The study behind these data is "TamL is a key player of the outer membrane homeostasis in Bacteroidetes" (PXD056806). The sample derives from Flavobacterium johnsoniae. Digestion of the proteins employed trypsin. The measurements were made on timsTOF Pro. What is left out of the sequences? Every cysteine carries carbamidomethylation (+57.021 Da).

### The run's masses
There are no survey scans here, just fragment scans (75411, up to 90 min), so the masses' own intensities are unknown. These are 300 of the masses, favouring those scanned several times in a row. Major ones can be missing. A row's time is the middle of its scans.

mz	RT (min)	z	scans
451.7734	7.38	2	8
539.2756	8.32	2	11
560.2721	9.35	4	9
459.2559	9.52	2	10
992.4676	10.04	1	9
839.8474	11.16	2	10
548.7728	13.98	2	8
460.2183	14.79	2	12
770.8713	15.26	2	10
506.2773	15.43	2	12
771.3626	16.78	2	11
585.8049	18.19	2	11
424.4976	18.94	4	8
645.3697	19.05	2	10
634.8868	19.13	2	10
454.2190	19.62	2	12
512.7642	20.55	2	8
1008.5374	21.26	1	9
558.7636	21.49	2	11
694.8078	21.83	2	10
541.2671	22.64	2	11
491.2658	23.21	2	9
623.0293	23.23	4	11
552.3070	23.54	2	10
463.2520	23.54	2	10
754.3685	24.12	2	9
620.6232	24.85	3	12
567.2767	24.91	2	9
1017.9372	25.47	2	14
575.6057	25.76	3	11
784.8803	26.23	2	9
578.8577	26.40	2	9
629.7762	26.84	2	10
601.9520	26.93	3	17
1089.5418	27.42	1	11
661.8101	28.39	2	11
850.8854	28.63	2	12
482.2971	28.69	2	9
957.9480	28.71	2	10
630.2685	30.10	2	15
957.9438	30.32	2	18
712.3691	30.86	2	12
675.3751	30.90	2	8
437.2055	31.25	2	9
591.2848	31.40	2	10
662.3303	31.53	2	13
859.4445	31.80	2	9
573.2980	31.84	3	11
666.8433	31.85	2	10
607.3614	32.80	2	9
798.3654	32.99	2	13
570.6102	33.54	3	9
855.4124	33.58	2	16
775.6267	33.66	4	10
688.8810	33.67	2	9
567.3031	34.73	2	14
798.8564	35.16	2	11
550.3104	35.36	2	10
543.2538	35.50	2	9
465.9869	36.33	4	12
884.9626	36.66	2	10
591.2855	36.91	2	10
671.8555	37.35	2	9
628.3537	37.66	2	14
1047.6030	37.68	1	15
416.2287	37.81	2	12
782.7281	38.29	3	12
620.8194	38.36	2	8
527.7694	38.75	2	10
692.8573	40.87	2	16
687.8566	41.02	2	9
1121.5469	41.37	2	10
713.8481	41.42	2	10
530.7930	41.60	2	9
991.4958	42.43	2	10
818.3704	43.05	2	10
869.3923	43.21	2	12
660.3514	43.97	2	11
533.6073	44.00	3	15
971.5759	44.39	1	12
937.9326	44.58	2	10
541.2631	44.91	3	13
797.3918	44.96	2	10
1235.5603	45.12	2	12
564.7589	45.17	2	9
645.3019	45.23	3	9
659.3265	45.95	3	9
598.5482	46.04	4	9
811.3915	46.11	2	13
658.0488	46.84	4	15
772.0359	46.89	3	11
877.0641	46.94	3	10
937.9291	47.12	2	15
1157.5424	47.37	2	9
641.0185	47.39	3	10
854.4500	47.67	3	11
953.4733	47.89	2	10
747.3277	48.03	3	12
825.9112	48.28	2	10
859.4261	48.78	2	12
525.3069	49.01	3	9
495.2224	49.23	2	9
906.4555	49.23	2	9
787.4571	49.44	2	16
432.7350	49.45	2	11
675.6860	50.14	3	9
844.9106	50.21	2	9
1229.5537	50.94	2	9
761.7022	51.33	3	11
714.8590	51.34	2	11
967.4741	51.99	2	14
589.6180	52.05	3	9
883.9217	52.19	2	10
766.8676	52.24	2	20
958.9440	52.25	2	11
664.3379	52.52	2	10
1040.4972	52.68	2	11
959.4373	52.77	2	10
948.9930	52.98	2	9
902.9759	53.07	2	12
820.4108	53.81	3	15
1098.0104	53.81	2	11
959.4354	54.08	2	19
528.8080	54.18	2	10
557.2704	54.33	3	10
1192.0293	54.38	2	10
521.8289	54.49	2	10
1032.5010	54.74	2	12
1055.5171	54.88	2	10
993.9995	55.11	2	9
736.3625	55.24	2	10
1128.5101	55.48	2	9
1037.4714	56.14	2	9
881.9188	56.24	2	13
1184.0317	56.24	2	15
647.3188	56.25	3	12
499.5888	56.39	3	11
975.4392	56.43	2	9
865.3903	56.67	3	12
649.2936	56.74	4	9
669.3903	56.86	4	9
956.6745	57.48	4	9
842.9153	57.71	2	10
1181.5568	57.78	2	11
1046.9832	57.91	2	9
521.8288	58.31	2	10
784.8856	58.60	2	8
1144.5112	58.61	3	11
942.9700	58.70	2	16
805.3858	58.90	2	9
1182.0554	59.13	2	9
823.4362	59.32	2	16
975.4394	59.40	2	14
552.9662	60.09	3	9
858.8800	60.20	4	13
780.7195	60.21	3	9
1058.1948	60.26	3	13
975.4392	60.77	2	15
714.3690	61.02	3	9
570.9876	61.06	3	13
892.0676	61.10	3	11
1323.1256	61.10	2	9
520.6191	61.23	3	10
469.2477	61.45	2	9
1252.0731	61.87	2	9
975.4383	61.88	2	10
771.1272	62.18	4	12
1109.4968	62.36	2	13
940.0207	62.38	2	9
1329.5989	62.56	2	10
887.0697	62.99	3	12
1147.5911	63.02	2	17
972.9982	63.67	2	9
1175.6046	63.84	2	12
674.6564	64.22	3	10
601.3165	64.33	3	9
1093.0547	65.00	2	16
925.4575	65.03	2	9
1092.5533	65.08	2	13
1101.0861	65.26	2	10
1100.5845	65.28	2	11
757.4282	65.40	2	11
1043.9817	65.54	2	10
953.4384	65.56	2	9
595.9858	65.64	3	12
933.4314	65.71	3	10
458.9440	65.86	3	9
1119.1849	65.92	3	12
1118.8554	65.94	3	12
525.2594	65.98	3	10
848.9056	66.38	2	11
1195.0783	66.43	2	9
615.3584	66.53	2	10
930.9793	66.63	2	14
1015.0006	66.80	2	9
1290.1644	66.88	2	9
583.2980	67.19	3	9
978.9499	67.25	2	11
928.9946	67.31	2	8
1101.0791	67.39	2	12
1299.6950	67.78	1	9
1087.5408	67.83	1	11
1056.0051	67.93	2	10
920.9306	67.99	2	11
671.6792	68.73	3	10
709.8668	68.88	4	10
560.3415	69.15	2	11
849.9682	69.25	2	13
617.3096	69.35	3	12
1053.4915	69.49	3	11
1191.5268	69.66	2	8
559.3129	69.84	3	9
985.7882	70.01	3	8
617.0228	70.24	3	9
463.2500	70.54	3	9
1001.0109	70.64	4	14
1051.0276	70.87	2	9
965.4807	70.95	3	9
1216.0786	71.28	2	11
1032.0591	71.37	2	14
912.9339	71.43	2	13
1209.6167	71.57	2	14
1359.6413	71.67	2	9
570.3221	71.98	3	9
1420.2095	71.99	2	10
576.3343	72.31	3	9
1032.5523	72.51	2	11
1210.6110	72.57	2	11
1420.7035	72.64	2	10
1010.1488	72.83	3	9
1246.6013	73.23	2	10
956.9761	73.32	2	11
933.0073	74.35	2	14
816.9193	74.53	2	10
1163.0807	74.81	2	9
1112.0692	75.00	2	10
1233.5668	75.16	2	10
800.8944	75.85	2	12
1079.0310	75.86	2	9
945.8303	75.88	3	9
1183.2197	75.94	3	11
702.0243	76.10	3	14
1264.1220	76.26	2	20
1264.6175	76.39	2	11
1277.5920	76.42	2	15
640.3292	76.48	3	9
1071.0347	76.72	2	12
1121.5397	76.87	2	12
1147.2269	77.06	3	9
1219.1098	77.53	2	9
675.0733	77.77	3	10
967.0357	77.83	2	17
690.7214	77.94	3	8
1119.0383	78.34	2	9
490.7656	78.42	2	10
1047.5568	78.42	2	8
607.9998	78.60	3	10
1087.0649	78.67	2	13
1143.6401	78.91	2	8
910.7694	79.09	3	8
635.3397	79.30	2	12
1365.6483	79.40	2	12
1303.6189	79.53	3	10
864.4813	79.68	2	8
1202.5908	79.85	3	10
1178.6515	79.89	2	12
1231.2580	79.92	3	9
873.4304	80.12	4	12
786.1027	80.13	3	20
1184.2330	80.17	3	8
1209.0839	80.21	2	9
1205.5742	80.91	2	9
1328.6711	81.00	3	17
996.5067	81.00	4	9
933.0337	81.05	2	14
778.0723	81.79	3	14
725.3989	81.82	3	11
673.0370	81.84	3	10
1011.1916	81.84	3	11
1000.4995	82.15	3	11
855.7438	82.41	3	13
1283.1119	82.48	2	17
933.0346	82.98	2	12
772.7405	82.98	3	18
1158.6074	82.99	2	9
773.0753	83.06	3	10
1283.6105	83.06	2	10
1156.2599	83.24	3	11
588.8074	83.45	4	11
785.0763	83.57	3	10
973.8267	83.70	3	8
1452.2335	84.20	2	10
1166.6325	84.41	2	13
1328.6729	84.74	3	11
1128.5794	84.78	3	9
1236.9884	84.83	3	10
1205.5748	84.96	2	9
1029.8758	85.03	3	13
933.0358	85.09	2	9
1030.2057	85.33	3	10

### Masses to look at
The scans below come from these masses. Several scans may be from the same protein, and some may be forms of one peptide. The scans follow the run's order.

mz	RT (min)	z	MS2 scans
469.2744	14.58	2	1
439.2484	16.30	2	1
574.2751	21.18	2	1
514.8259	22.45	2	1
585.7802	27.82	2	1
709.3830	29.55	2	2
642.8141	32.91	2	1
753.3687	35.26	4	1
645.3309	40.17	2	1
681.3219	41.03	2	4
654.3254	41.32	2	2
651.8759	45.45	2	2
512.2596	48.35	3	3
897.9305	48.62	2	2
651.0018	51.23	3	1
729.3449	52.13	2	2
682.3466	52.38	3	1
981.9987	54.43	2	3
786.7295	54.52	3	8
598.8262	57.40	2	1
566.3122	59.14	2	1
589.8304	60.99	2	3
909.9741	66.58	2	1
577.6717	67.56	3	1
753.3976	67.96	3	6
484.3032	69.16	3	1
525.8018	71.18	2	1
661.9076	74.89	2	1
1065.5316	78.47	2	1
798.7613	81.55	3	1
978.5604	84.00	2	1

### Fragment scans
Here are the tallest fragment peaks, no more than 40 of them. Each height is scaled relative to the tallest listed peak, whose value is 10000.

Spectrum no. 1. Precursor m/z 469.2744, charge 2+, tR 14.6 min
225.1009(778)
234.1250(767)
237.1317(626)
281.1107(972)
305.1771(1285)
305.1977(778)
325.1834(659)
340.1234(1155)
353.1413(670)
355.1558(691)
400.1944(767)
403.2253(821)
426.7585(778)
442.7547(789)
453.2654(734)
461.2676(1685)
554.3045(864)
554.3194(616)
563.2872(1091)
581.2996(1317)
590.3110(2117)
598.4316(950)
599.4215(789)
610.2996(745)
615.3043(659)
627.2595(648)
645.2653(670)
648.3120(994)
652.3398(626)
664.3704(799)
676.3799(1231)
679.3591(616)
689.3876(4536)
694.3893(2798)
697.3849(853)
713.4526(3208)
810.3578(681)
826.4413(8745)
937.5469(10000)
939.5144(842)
ID: SHDLKLPK
Probability: 0.99
Fragment matches:
- b2, 225.10
- b3, 340.12
- b5-18, 563.29
- b5, 581.30
- y5, 598.43
- b6-18, 676.38
- b6, 694.39
- y6, 713.45
- prec, 937.55

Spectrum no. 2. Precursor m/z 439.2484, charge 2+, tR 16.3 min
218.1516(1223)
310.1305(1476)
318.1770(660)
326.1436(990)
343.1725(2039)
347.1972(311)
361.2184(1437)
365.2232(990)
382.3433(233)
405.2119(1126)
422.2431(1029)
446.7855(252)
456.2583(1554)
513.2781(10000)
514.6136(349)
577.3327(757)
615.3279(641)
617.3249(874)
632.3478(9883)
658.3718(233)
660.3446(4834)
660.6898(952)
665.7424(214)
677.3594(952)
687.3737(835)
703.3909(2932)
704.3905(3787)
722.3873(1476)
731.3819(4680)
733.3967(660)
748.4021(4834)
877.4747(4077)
ID: RADIGFAK
Probability: 0.99
Fragment matches:
- y2, 218.15
- b3-17, 326.14
- b3, 343.17
- y3, 365.22
- y4-17, 405.21
- y4, 422.24
- b4, 456.26
- b5, 513.28
- y6-18, 632.35
- b6, 660.34
- y7-18, 703.39
- b7, 731.38

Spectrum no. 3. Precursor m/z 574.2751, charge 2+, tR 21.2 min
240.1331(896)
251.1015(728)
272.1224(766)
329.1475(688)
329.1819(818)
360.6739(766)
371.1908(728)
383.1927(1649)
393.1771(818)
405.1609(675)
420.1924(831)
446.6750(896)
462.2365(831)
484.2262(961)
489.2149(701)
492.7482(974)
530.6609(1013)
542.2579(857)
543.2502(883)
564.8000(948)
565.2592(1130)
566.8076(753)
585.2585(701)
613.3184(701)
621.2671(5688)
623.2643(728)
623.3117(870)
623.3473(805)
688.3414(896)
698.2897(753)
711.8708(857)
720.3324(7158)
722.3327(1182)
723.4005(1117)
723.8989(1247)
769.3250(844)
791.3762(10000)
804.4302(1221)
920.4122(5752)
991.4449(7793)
ID: GVAEAVNNDMK
Probability: 0.99
Fragment matches:
- internal-AEA, 272.12
- y6^2, 360.67
- internal-VAEA, 371.19
- y3, 393.18
- y4-18, 489.21
- prec-18^2, 565.26
- y5, 621.27
- b7-18, 623.31
- y6, 720.33
- y7, 791.38
- y8, 920.41
- y9, 991.44

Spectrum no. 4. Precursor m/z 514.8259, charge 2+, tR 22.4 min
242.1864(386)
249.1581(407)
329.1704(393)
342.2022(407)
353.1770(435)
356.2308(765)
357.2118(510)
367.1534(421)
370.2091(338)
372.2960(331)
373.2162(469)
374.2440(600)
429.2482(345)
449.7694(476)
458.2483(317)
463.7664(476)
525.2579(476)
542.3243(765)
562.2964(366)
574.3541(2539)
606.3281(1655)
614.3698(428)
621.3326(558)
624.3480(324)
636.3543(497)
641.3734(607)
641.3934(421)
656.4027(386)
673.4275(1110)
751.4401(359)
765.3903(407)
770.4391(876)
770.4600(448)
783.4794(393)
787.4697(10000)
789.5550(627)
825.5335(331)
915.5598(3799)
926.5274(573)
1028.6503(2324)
ID: IKNVSIQVK
Probability: 0.99
Fragment matches:
- b2, 242.19
- b3, 356.23
- y3-17, 357.21
- y3, 374.24
- internal-KNVS, 429.25
- y8-17^2, 449.77
- b5, 542.32
- y5, 574.35
- y6-17, 656.40
- y6, 673.43
- y7-17, 770.44
- b7, 783.48
- y7, 787.47
- y8, 915.56
- prec, 1028.65

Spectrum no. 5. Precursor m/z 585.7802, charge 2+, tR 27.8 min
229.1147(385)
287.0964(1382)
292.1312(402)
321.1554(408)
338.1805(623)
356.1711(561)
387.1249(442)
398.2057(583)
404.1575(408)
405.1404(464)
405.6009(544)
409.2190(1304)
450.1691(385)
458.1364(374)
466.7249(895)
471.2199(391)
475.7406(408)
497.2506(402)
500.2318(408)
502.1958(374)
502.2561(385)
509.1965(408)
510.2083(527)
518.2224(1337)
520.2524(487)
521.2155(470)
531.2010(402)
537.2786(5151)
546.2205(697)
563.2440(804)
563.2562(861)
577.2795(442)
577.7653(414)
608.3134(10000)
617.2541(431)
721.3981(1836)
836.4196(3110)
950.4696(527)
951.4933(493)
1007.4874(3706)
ID: YGNDLAQAYR
Probability: 0.99
Fragment matches:
- internal-GND, 287.10
- y2-17, 321.16
- y2, 338.18
- y3, 409.22
- y8-18^2, 466.72
- y8^2, 475.74
- y4-17, 520.25
- y4, 537.28
- b5-17, 546.22
- b5, 563.24
- y5, 608.31
- b6-17, 617.25
- y6, 721.40
- y7, 836.42
- y8, 950.47
- y9, 1007.49

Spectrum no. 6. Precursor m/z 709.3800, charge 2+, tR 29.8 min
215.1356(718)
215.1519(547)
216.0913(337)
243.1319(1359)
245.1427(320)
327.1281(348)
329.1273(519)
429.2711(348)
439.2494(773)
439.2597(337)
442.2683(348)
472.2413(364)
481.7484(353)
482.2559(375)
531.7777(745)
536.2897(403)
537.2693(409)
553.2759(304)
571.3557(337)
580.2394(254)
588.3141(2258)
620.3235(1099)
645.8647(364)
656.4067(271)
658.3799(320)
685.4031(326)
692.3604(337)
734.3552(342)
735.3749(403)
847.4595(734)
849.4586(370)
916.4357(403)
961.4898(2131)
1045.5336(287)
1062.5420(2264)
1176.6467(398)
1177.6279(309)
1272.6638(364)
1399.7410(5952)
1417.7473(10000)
ID: ELLTNINTEDKK
Probability: 0.99
Fragment matches:
- a2, 215.14
- b2, 243.13
- b4-18, 439.26
- y8-18^2, 472.24
- y9^2, 531.78
- y10^2, 588.31
- y5, 620.32
- y6, 734.36
- y7, 847.46
- y8, 961.49
- y9-17, 1045.53
- y9, 1062.54
- prec, 1417.75

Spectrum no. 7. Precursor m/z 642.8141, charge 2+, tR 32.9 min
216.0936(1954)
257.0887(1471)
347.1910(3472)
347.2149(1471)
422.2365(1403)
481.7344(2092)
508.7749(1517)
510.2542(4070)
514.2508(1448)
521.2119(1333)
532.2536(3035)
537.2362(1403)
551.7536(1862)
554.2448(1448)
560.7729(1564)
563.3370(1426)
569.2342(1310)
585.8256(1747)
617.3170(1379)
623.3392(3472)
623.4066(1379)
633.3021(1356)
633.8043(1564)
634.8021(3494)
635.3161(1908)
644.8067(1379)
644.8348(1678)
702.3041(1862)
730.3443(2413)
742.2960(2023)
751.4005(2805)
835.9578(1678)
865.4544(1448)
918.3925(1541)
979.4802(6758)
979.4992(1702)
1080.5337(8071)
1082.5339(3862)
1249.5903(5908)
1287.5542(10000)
ID: GFTNNQLYEAK
Probability: 0.99
Fragment matches:
- y3, 347.19
- y8-17^2, 481.73
- y4, 510.25
- y9-17^2, 532.25
- y5, 623.34
- prec-18^2, 633.80
- y6, 751.40
- y7, 865.45
- y8, 979.48
- y9, 1080.53

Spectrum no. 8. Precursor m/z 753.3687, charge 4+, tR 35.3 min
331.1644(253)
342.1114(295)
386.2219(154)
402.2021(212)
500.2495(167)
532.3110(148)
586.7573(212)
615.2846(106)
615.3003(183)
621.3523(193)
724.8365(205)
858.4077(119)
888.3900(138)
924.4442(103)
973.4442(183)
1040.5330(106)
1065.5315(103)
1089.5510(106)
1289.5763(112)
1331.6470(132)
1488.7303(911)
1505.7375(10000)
ID: ANLDAFM(+15.99)KNVQGSIKEGNIEAAIASCDK
Probability: 0.60
Fragment matches:
- b6-17, 615.28
- b14-17, 1488.73
- b14, 1505.74

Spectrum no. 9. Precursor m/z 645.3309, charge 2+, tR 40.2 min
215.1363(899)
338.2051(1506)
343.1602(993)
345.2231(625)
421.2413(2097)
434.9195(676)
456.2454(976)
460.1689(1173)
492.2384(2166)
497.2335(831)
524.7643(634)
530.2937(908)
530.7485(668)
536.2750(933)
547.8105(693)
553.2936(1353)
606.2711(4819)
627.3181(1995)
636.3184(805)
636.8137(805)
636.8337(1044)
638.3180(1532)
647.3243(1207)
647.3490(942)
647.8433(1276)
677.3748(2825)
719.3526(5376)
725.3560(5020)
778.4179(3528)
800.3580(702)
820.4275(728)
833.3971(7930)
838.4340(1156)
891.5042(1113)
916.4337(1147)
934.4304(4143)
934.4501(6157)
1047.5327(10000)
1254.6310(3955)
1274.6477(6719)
Against scan 6, this peptide measures about 128.10 Da lighter. Moved by the same mass: scan 6's y6 to 606.27 (y5 here), y7 to 719.35 (y6 here), y8 to 833.40 (y7 here), y9 to 934.45 (y8 here).
ID: ELLTNINTEDK
Probability: 0.99
Fragment matches:
- a2, 215.14
- b3-18, 338.21
- internal-NTED, 460.17
- y4, 492.24
- b5-18, 553.29
- y5, 606.27
- prec-18^2, 636.32
- prec-17^2, 636.81
- y6, 719.35
- y7, 833.40
- y8-18, 916.43
- y8, 934.45
- y9, 1047.53

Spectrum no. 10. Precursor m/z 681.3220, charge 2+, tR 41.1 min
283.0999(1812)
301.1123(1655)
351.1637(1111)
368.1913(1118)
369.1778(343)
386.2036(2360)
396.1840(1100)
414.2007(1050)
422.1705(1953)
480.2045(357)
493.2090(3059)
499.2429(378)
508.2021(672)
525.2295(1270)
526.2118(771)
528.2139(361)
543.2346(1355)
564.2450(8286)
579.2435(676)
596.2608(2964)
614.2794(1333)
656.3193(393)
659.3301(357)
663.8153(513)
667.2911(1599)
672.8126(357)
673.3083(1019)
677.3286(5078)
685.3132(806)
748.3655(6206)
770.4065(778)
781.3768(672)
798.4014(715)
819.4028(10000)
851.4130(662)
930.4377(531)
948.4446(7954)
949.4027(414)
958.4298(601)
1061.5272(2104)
ID: EGNIEAAIAACDK
Probability: 0.99
Fragment matches:
- b3-18, 283.10
- b3, 301.11
- a4, 386.20
- b4-18, 396.18
- b4, 414.20
- y3, 422.17
- y4, 493.21
- b5-18, 525.23
- b5-17, 526.21
- b5, 543.23
- y5, 564.25
- b6-18, 596.26
- b6, 614.28
- prec-17^2, 672.81
- y6, 677.33
- b7, 685.31
- y7, 748.37
- a8, 770.41
- b8-17, 781.38
- b8, 798.40
- y8, 819.40
- b9-18, 851.41
- y9-18, 930.44
- y9, 948.44
- y10, 1061.53

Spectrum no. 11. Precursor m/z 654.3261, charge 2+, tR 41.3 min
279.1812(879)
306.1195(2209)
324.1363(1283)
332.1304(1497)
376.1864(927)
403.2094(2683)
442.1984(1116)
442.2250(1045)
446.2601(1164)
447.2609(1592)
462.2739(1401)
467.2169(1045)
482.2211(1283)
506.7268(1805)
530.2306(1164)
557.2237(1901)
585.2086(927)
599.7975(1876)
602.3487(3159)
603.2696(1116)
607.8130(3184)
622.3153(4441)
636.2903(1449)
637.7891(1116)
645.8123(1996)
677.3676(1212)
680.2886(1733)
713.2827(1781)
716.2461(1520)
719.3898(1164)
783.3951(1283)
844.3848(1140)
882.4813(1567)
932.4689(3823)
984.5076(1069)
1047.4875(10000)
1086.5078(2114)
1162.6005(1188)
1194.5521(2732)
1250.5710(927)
ID: LFDESNGVEVAK
Probability: 0.90
Fragment matches:
- b3, 376.19
- y4, 446.26
- y6, 602.35
- prec-17^2, 645.81
- b8-18, 844.38
- y9, 932.47
- y10, 1047.49
- y11, 1194.55

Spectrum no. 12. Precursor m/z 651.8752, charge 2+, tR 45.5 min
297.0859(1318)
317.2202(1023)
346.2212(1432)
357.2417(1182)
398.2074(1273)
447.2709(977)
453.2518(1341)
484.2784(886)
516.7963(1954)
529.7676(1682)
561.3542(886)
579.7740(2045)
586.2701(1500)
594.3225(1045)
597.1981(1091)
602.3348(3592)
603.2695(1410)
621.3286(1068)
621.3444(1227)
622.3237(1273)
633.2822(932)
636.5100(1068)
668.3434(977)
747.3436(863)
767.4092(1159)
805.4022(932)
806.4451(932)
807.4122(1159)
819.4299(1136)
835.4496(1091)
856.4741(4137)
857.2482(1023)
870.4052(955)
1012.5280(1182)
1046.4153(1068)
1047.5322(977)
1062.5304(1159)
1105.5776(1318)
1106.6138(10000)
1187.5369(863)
ID: VPHIIEEQIPK
Probability: 0.90
Fragment matches:
- b4, 447.27
- y10^2, 602.33
- y7, 856.47
- y9, 1106.61

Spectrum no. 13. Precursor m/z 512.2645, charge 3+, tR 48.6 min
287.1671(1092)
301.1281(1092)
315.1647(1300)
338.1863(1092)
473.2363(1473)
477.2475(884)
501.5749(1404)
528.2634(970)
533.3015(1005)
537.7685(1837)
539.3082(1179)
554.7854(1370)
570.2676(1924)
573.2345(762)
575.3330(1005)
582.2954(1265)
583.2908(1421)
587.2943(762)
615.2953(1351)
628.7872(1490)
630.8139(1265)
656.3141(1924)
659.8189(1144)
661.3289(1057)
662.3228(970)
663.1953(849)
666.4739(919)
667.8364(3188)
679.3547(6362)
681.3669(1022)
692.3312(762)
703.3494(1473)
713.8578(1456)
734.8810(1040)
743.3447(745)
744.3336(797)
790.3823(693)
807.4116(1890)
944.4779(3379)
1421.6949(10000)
ID: ISGGLYHQPPFYR
Probability: 0.99
Fragment matches:
- internal-YH, 301.13
- b4, 315.16
- y2, 338.19
- b9^2, 477.25
- y4, 582.30
- y10-17^2, 630.81
- y5-17, 662.32
- y11^2, 667.84
- y5, 679.35
- y6-17, 790.38
- y6, 807.41
- y7, 944.48
- y12, 1421.69

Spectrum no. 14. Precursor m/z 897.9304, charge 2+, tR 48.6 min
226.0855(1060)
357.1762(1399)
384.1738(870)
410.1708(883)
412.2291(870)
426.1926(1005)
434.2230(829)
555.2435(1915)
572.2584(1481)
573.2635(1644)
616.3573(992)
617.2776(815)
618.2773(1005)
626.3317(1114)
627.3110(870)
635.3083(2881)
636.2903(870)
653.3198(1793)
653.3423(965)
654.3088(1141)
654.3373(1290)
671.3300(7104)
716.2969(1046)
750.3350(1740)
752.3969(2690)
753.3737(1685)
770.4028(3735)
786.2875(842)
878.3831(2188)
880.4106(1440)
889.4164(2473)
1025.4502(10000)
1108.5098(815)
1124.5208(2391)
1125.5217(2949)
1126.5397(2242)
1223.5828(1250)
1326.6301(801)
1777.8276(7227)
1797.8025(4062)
ID: ENINTVVFENSNEASK
Probability: 0.90
Fragment matches:
- b3, 357.18
- y4, 434.22
- b5-17, 555.24
- y6-17, 618.28
- b6-18, 653.32
- b6-17, 654.31
- b6, 671.33
- b7-18, 752.40
- b7-17, 753.37
- b7, 770.40
- y8, 878.38
- prec-17^2, 889.42
- y9, 1025.45
- y10, 1124.52
- y10 13C, 1125.52
- y11, 1223.58

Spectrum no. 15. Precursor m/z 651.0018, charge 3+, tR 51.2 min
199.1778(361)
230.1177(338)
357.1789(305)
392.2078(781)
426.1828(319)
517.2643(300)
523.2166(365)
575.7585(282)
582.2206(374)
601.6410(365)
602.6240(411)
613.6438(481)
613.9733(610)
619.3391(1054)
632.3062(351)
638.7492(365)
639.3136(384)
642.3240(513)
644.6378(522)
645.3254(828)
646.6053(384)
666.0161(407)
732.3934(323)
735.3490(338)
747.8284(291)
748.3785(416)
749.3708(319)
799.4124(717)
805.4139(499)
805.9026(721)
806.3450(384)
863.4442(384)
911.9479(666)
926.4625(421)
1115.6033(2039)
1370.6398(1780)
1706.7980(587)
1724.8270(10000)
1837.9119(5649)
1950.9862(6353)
ID: ILDNENHPVSNVNITSGK
Probability: 0.90
Fragment matches:
- a2, 199.18
- y4, 392.21
- y6, 619.34
- prec-17^3, 645.33
- y14^2, 748.38
- y15^2, 805.41
- y11, 1115.60
- y16-18, 1706.80
- y16, 1724.83
- y17, 1837.91
- prec, 1950.99

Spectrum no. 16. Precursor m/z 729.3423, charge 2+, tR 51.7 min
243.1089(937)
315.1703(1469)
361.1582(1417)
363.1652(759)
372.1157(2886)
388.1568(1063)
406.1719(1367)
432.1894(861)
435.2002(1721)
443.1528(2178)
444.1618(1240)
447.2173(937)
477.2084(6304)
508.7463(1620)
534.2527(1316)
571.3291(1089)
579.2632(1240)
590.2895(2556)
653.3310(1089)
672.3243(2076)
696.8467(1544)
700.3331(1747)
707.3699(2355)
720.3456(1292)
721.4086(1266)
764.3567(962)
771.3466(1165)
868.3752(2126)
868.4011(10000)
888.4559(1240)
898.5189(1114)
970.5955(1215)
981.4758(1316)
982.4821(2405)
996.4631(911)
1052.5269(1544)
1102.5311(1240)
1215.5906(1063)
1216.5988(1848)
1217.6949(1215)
ID: NQYAIPNYMTSR
Probability: 0.99
Fragment matches:
- b2, 243.11
- internal-QYA, 363.17
- b3-18, 388.16
- b3, 406.17
- b4, 477.21
- b5, 590.29
- y11^2, 672.32
- prec-18^2, 720.35
- y6, 771.35
- y7, 868.40
- y8, 981.48
- y9, 1052.53
- y10, 1215.59

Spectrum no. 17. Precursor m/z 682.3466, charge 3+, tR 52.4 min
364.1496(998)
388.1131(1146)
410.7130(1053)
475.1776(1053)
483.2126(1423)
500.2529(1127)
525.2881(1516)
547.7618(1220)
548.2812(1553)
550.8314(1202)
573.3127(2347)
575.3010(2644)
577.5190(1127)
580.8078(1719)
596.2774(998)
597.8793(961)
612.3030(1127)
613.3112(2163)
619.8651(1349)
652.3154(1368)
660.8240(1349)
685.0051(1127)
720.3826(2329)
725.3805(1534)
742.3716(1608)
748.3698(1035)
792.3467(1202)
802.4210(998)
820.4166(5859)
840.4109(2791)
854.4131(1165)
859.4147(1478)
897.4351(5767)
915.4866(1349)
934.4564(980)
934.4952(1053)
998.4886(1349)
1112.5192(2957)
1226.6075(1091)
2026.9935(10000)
ID: TVKQDFTINTGDIQSYSK
Probability: 0.90
Fragment matches:
- internal-DFT, 364.15
- b7^2, 410.71
- y10-18^2, 547.76
- y5, 612.30
- y11^2, 613.31
- b12-17^2, 652.32
- b12^2, 660.82
- y6, 725.38
- b7-18, 802.42
- b7, 820.42
- y7, 840.41
- y8, 897.44
- b8-18, 915.49
- y9, 998.49
- y10, 1112.52

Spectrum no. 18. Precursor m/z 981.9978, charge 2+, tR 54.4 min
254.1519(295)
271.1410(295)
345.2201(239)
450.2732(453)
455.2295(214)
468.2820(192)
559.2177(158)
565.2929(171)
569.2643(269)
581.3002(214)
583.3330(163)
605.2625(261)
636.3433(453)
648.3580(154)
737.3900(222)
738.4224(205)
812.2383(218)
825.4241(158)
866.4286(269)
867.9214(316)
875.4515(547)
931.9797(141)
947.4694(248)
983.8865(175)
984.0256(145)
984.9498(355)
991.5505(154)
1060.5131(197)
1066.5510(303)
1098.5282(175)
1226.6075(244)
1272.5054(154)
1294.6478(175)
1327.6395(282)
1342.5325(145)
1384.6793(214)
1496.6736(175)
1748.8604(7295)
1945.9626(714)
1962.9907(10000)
ID: TLPGVNSNNELSTQYAVR
Probability: 0.90
Fragment matches:
- internal-PGV, 254.15
- internal-GVN, 271.14
- y3, 345.22
- b5-18, 450.27
- b5, 468.28
- b6-17, 565.29
- internal-PGVNSN, 569.26
- y5, 636.34
- y6, 737.39
- y16-17^2, 866.43
- y9, 1066.55
- b12, 1226.61
- y11, 1294.65
- b13, 1327.64
- y16, 1748.86
- prec, 1962.99

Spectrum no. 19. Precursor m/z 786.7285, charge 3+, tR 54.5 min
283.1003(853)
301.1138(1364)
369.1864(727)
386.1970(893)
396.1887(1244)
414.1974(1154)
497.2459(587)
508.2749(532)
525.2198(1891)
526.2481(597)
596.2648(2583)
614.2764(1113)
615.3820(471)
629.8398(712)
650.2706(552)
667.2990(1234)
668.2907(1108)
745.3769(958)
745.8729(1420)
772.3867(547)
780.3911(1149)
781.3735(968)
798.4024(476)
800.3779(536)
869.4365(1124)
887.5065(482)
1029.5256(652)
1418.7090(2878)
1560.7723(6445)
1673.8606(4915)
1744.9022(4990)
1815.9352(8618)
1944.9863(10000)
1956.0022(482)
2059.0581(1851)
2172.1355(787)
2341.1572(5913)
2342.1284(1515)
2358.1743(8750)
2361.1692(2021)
Relative to scan 10, the neutral mass is about 996.53 Da heavier. The peaks in common include scan 10's b3, b4, b6 and b8. Moved by the same mass: that scan's y3 to 1418.71 (y13 here), y5 to 1560.77 (y15 here), y6 to 1673.86 (y16 here), y7 to 1744.90 (y17 here), y8 to 1815.94 (y18 here).
ID: EGNIEAAIAACDKQQGSVANAIK
Probability: 0.99
Fragment matches:
- b3-18, 283.10
- b3, 301.11
- b4-18, 396.19
- b4, 414.20
- y10^2, 508.27
- b5-18, 525.22
- b6-18, 596.26
- b6, 614.28
- y6, 615.38
- y12^2, 629.84
- b7-18, 667.30
- b7-17, 668.29
- y14^2, 745.38
- y14^2 13C, 745.87
- y15-17^2, 772.39
- b8-18, 780.39
- b8-17, 781.37
- b8, 798.40
- b15^2, 800.38
- b9, 869.44
- y9, 887.51
- y20^2, 1029.53
- y13, 1418.71
- y15, 1560.77
- y16, 1673.86
- y17, 1744.90
- y18, 1815.94
- y19, 1944.99
- y21, 2172.14
- prec, 2358.17

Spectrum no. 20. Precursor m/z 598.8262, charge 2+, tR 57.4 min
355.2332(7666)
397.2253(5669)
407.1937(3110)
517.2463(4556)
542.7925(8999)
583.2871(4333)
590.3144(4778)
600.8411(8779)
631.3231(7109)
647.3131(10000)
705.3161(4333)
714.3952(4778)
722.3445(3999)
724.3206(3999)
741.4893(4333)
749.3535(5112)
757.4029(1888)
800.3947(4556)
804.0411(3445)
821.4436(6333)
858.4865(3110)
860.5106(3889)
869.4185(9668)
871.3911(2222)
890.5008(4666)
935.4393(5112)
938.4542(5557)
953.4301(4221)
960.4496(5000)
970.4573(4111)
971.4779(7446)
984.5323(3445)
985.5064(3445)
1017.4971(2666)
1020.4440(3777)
ID: LITFNTSLCK
Probability: 0.90
Fragment matches:
- prec-17^2, 590.31
- y6-17, 705.32
- y6, 722.34
- y7, 869.42
- b8, 890.50
- y8-17, 953.43
- y8, 970.46

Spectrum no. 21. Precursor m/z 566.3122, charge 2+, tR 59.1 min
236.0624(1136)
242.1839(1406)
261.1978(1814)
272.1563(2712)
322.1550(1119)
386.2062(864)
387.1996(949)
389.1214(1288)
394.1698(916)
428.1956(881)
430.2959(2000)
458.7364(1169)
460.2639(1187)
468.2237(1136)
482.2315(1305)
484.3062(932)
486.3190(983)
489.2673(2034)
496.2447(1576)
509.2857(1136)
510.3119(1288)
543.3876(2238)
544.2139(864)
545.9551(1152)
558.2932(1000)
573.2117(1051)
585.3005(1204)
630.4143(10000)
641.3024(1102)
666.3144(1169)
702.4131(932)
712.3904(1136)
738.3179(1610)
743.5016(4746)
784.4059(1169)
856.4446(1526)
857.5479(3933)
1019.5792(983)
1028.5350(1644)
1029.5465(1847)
ID: NCNLSLAVLK
Probability: 0.99
Fragment matches:
- y2-18, 242.18
- internal-SLA, 272.16
- b3, 389.12
- y4, 430.30
- y9^2, 509.29
- y5, 543.39
- y6, 630.41
- y7, 743.50
- y8, 857.55

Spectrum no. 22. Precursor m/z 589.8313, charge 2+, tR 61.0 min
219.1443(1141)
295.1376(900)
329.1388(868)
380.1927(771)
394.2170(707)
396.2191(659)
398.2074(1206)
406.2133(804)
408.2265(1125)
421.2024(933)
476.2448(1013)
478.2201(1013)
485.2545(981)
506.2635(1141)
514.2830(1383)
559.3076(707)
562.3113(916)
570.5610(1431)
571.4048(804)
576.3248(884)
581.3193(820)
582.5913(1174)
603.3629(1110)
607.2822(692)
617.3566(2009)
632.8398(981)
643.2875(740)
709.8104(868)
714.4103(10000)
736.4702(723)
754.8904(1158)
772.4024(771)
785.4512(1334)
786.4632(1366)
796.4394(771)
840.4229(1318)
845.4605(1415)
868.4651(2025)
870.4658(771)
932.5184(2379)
ID: VFFAPAIQTGK
Probability: 0.90
Fragment matches:
- b3, 394.22
- b5, 562.31
- prec-17^2, 581.32
- y6, 617.36
- y7, 714.41
- y8, 785.45
- y9, 932.52

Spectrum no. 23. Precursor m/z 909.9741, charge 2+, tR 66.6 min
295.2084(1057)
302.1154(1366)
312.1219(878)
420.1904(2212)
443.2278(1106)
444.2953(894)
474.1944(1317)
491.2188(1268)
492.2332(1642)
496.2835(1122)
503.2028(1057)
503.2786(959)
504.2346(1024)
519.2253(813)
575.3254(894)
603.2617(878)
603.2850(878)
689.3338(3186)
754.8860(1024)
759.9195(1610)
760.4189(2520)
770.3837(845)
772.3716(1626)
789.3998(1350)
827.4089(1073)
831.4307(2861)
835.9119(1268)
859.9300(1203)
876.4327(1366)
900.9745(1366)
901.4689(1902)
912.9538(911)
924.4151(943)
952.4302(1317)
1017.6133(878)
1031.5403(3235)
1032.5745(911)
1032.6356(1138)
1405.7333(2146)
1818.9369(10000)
ID: GQDFAGLVSIQNTNNLK
Probability: 0.90
Fragment matches:
- internal-SIQN, 443.23
- b5, 519.23
- b7, 689.33
- y14^2, 759.92
- y14^2 13C, 760.42
- b8-18, 770.38
- y7, 831.43
- prec-18^2, 900.97
- prec-17^2, 901.47
- y9, 1031.54
- prec, 1818.94

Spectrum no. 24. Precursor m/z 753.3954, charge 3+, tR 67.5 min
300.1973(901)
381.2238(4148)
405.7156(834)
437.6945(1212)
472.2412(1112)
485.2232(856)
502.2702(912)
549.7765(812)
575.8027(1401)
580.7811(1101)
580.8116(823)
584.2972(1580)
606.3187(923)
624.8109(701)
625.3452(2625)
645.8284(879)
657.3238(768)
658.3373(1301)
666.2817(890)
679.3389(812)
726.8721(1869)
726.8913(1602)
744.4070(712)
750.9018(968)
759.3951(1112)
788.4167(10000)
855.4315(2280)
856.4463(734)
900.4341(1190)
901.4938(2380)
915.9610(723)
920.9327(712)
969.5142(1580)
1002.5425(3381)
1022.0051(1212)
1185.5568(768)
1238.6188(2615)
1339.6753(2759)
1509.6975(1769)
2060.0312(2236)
ID: VVTEKDSPIESATIYLMHPK
Probability: 0.99
Fragment matches:
- b3, 300.20
- y3, 381.22
- y10^2, 580.81
- b11-18^2, 584.30
- y5, 625.35
- b13^2, 679.34
- b14-18^2, 726.89
- b7, 759.40
- y6, 788.42
- b8, 856.45
- y7, 901.49
- b9, 969.51
- y8, 1002.54
- y18-17^2, 1022.01
- b12-18, 1238.62
- b13-18, 1339.68
- y18, 2060.03

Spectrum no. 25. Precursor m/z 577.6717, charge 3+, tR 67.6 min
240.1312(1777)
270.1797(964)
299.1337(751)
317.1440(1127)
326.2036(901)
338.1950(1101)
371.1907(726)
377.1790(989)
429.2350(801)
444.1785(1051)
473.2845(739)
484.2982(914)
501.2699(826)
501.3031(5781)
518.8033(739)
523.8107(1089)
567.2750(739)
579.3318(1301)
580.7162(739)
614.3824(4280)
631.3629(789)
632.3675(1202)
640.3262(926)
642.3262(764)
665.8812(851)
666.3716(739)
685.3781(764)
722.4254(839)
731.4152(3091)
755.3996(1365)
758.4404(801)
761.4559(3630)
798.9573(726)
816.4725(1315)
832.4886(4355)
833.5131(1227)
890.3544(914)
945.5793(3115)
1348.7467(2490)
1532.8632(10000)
ID: VVALSTNTIAFIPEKK
Probability: 0.50
Could also be: VVALSTNTLAFIPEKK, 0.50
The I/L forms fit the peaks equally well.
Fragment matches under the best match:
- b3, 270.18
- internal-TNT-18, 299.13
- internal-TNT, 317.14
- y8^2, 473.28
- y4, 501.30
- y9^2, 523.81
- y5, 614.38
- y11^2, 631.36
- y12-18^2, 665.88
- y12-17^2, 666.37
- b7, 685.38
- y13-18^2, 722.43
- y13^2, 731.42
- y6, 761.46
- y15^2, 816.47
- y7, 832.49
- y8, 945.58
- y12, 1348.75
- y14, 1532.86

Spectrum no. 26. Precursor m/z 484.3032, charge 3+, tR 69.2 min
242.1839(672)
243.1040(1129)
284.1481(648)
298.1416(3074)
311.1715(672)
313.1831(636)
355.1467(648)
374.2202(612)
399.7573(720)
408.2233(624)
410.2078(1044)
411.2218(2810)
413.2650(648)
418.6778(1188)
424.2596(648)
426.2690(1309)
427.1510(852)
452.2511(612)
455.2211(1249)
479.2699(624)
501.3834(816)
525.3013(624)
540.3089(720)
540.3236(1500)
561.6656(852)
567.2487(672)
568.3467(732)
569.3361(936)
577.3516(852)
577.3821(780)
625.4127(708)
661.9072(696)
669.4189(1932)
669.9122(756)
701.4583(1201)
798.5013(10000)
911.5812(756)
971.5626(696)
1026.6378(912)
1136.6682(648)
ID: IALQNLPAELIKK
Probability: 0.99
Fragment matches:
- internal-IK, 242.18
- internal-PAE, 298.14
- y7^2, 399.76
- internal-LPAE, 411.22
- b4, 426.27
- y4, 501.38
- b5, 540.31
- y10-18^2, 568.35
- y10^2, 577.35
- y12^2, 669.42
- y6, 701.46
- y7, 798.50
- y8, 911.58
- y10-17, 1136.67

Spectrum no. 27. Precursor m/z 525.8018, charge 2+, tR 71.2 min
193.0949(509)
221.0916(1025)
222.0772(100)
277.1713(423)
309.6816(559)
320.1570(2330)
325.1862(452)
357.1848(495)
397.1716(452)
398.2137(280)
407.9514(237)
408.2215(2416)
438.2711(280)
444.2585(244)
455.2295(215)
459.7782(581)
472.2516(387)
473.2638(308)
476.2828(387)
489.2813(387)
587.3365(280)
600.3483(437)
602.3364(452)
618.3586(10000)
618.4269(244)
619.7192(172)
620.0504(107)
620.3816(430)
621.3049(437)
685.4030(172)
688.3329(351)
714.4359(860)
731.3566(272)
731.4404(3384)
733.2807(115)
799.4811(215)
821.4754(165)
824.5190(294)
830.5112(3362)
ID: GYVLPINFK
Probability: 0.99
Fragment matches:
- a2, 193.09
- b2, 221.09
- y5^2, 309.68
- b3, 320.16
- internal-PIN, 325.19
- y3, 408.22
- internal-LPIN, 438.27
- internal-PINF, 472.25
- y5, 618.36
- y6, 731.44
- y7, 830.51

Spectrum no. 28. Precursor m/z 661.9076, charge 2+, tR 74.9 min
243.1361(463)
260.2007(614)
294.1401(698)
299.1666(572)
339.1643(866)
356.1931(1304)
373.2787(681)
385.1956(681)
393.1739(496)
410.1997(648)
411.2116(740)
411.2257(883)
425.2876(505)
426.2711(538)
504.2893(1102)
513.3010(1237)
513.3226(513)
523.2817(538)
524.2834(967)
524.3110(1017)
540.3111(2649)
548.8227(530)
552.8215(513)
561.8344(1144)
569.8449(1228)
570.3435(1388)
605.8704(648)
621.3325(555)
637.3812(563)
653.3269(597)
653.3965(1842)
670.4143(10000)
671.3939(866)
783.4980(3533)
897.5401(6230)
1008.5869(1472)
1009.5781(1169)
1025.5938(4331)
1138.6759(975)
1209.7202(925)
Against scan 26, the neutral mass is about 128.09 Da lighter. The peaks in common include scan 26's b4 and b5. Shifted by that mass, divided by the ion's charge: that scan's y7 to 670.41 (y6 here), y8 to 783.50 (y7 here), y10^2 to 513.30 (y9^2 here).
ID: IALQNLPAELIK
Probability: 0.99
Fragment matches:
- internal-EL, 243.14
- y2, 260.20
- internal-LQN, 356.19
- y3, 373.28
- internal-LPAE, 411.23
- b4, 426.27
- y9^2, 513.30
- b5-17, 523.28
- internal-PAELI, 524.31
- b5, 540.31
- y10^2, 569.84
- y10^2 13C, 570.34
- b6, 653.40
- y6, 670.41
- y7, 783.50
- y8, 897.54
- y9, 1025.59
- y10, 1138.68
- y11, 1209.72

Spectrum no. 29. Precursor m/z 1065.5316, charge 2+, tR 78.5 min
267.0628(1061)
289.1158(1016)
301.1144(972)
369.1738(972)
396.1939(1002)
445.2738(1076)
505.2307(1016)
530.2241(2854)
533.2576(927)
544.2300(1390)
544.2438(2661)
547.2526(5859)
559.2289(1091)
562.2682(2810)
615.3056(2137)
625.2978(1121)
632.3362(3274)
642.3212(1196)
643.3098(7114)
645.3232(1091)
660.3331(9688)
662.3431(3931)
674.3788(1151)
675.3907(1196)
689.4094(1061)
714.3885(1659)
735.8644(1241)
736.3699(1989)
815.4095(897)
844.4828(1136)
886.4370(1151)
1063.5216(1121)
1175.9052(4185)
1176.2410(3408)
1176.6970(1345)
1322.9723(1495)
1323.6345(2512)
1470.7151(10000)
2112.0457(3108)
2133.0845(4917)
ID: LNGEFVPGTESWVSFGYLK
Probability: 0.60
Fragment matches:
- internal-NGE, 301.11
- b4-18, 396.19
- b5-17, 544.24
- a6, 632.34
- b6-18, 642.32
- b6-17, 643.31
- b6, 660.33
- y6, 714.39
- y13^2, 735.86
- y13^2 13C, 736.37
- y13, 1470.72
Apparently also in the isolation window: EVFEIALQNEIAVTQAINK [z=2] - y4 445.27, b4 505.23, y6 674.38, y8 844.48

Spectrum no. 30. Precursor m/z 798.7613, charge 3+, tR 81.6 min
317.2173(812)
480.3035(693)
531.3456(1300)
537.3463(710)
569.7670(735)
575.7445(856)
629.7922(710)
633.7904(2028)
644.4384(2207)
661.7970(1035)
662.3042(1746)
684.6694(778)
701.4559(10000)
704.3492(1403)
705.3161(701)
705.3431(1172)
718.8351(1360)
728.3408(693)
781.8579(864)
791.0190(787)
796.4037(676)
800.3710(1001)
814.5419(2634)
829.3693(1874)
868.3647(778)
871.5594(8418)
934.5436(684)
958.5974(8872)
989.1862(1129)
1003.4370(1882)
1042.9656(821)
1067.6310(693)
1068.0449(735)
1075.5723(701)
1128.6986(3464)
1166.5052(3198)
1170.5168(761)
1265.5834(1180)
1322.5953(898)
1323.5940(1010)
ID: unidentified
Part of the spectrum fits: DKPMDELSSYVGISGLGLTLGLK [z=3] - y3 317.22, y6 644.44, y7 701.46, y8 814.54, y9 871.56, y10 958.60, b9 1003.44, y12 1128.70, b10 1166.51, b12 1322.60

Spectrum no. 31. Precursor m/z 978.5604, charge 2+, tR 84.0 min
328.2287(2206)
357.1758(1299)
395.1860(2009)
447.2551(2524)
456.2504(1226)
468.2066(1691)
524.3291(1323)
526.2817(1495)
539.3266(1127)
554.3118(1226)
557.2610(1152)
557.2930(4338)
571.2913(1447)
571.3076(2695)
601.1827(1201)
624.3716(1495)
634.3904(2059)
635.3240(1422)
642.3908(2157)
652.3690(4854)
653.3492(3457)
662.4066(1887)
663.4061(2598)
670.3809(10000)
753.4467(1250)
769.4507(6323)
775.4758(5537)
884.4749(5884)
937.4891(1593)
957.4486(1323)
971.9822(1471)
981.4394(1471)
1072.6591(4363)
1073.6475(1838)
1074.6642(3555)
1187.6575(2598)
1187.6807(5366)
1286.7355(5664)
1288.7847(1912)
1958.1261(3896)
ID: ITIENVVDPSIIGGFILR
Probability: 0.90
Fragment matches:
- b3, 328.23
- internal-IEN, 357.18
- internal-IENV, 456.25
- b5, 571.31
- b6-18, 652.37
- b6-17, 653.35
- y6, 662.41
- b6, 670.38
- b7, 769.45
- y7, 775.48
- b8, 884.47
- y10, 1072.66
- y11, 1187.68
- y12, 1286.74

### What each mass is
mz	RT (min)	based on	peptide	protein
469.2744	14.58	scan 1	SHDLKLPK	Alpha-2-macroglobulin domain protein (A5FJR3)
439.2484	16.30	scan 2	RADIGFAK	TonB-dependent receptor, plug (A5FNS1)
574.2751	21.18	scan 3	GVAEAVNNDMK	atpH
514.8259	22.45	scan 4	IKNVSIQVK	Alpha-2-macroglobulin domain protein (A5FJR3)
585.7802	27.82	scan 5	YGNDLAQAYR	Alpha-2-macroglobulin domain protein (A5FJR3)
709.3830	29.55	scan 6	ELLTNINTEDKK	murQ
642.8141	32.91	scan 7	GFTNNQLYEAK	Outer membrane protein beta-barrel domain-containing protein (A5FNE1)
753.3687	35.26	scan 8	ANLDAFM(+15.99)KNVQGSIKEGNIEAAIASCDK (uncertain)	a variant or close relative of Outer membrane transport energization protein ExbB (A0A1M5T6X2), if the peptide is right
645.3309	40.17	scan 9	ELLTNINTEDK	murQ
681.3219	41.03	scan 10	EGNIEAAIAACDK	Outer membrane transport energization protein ExbB (A0A1M5T6X2)
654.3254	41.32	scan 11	LFDESNGVEVAK	atpH
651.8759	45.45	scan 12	VPHIIEEQIPK	murQ
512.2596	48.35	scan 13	ISGGLYHQPPFYR	TonB-dependent receptor, plug (A5FNS1)
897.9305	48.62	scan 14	ENINTVVFENSNEASK	Glucosamine-6-phosphate deaminase (A5FHB8)
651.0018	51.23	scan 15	ILDNENHPVSNVNITSGK	TonB-dependent receptor, plug (A5FNS1)
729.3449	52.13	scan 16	NQYAIPNYMTSR	TonB-dependent receptor, plug (A5FNS1)
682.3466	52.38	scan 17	TVKQDFTINTGDIQSYSK	Alpha-2-macroglobulin domain protein (A5FJR3)
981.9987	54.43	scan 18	TLPGVNSNNELSTQYAVR	TonB-dependent receptor, plug (A5FNS1)
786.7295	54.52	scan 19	EGNIEAAIAACDKQQGSVANAIK	Outer membrane transport energization protein ExbB (A0A1M5T6X2)
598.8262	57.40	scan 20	LITFNTSLCK	Helix-turn-helix-domain containing protein, AraC type (A5FCV9)
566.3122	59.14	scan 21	NCNLSLAVLK	Uncharacterized protein YjbI, contains pentapeptide repeats (A0A1M5KRE9)
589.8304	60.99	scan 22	VFFAPAIQTGK	Outer membrane protein beta-barrel domain-containing protein (A5FNE1)
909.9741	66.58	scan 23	GQDFAGLVSIQNTNNLK	Alpha-2-macroglobulin domain protein (A5FJR3)
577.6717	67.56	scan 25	VVALSTNTIAFIPEKK (I or L uncertain)	Alpha-2-macroglobulin domain protein (A5FJR3)
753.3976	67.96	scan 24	VVTEKDSPIESATIYLMHPK	Outer membrane protein beta-barrel domain-containing protein (A5FNE1)
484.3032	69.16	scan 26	IALQNLPAELIKK	Outer membrane protein beta-barrel domain-containing protein (A5FNE1)
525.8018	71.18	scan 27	GYVLPINFK	Alpha-2-macroglobulin domain protein (A5FJR3)
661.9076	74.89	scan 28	IALQNLPAELIK	Outer membrane protein beta-barrel domain-containing protein (A5FNE1)
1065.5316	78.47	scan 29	LNGEFVPGTESWVSFGYLK (uncertain)	TonB-dependent receptor, plug (A5FNS1), if the peptide is right
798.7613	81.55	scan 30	unlabelled	-
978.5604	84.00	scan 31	ITIENVVDPSIIGGFILR	atpH

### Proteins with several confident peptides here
- Scans 1, 4, 5, 17, 23, 25 and 27: 7 peptides of Alpha-2-macroglobulin domain protein (Fjoh_1529, A5FJR3). These scans cover residues 84-99, 135-152, 268-284, 1255-1262, 1323-1331, 1529-1537 and 1557-1566 of its 1895 residues.
- Scans 2, 13, 15, 16 and 18: 5 peptides of TonB-dependent receptor, plug (Fjoh_0118, A5FNS1). These scans cover residues 30-47, 145-162, 566-578, 744-751 and 800-811 of its 821 residues. Scan 29 may belong here too.
- Scans 3, 11 and 31: 3 peptides of ATP synthase subunit delta (atpH, A5FL33). These scans cover residues 22-32, 99-110 and 137-154 of its 177 residues.
- Scans 6, 9 and 12: 3 peptides of N-acetylmuramic acid 6-phosphate etherase (murQ, A0A1M5J499). These scans cover residues 24-46 of its 275 residues.
- Scans 7, 22, 24, 26 and 28: 5 peptides of Outer membrane protein beta-barrel domain-containing protein (Fjoh_0241, A5FNE1). These scans cover residues 54-73, 212-224, 410-420 and 769-779 of its 929 residues.
- Scans 10 and 19: 2 peptides of Outer membrane transport energization protein ExbB (SAMN05444388_11113, A0A1M5T6X2). These scans cover residues 111-133 of its 274 residues. Scan 8 may belong here too.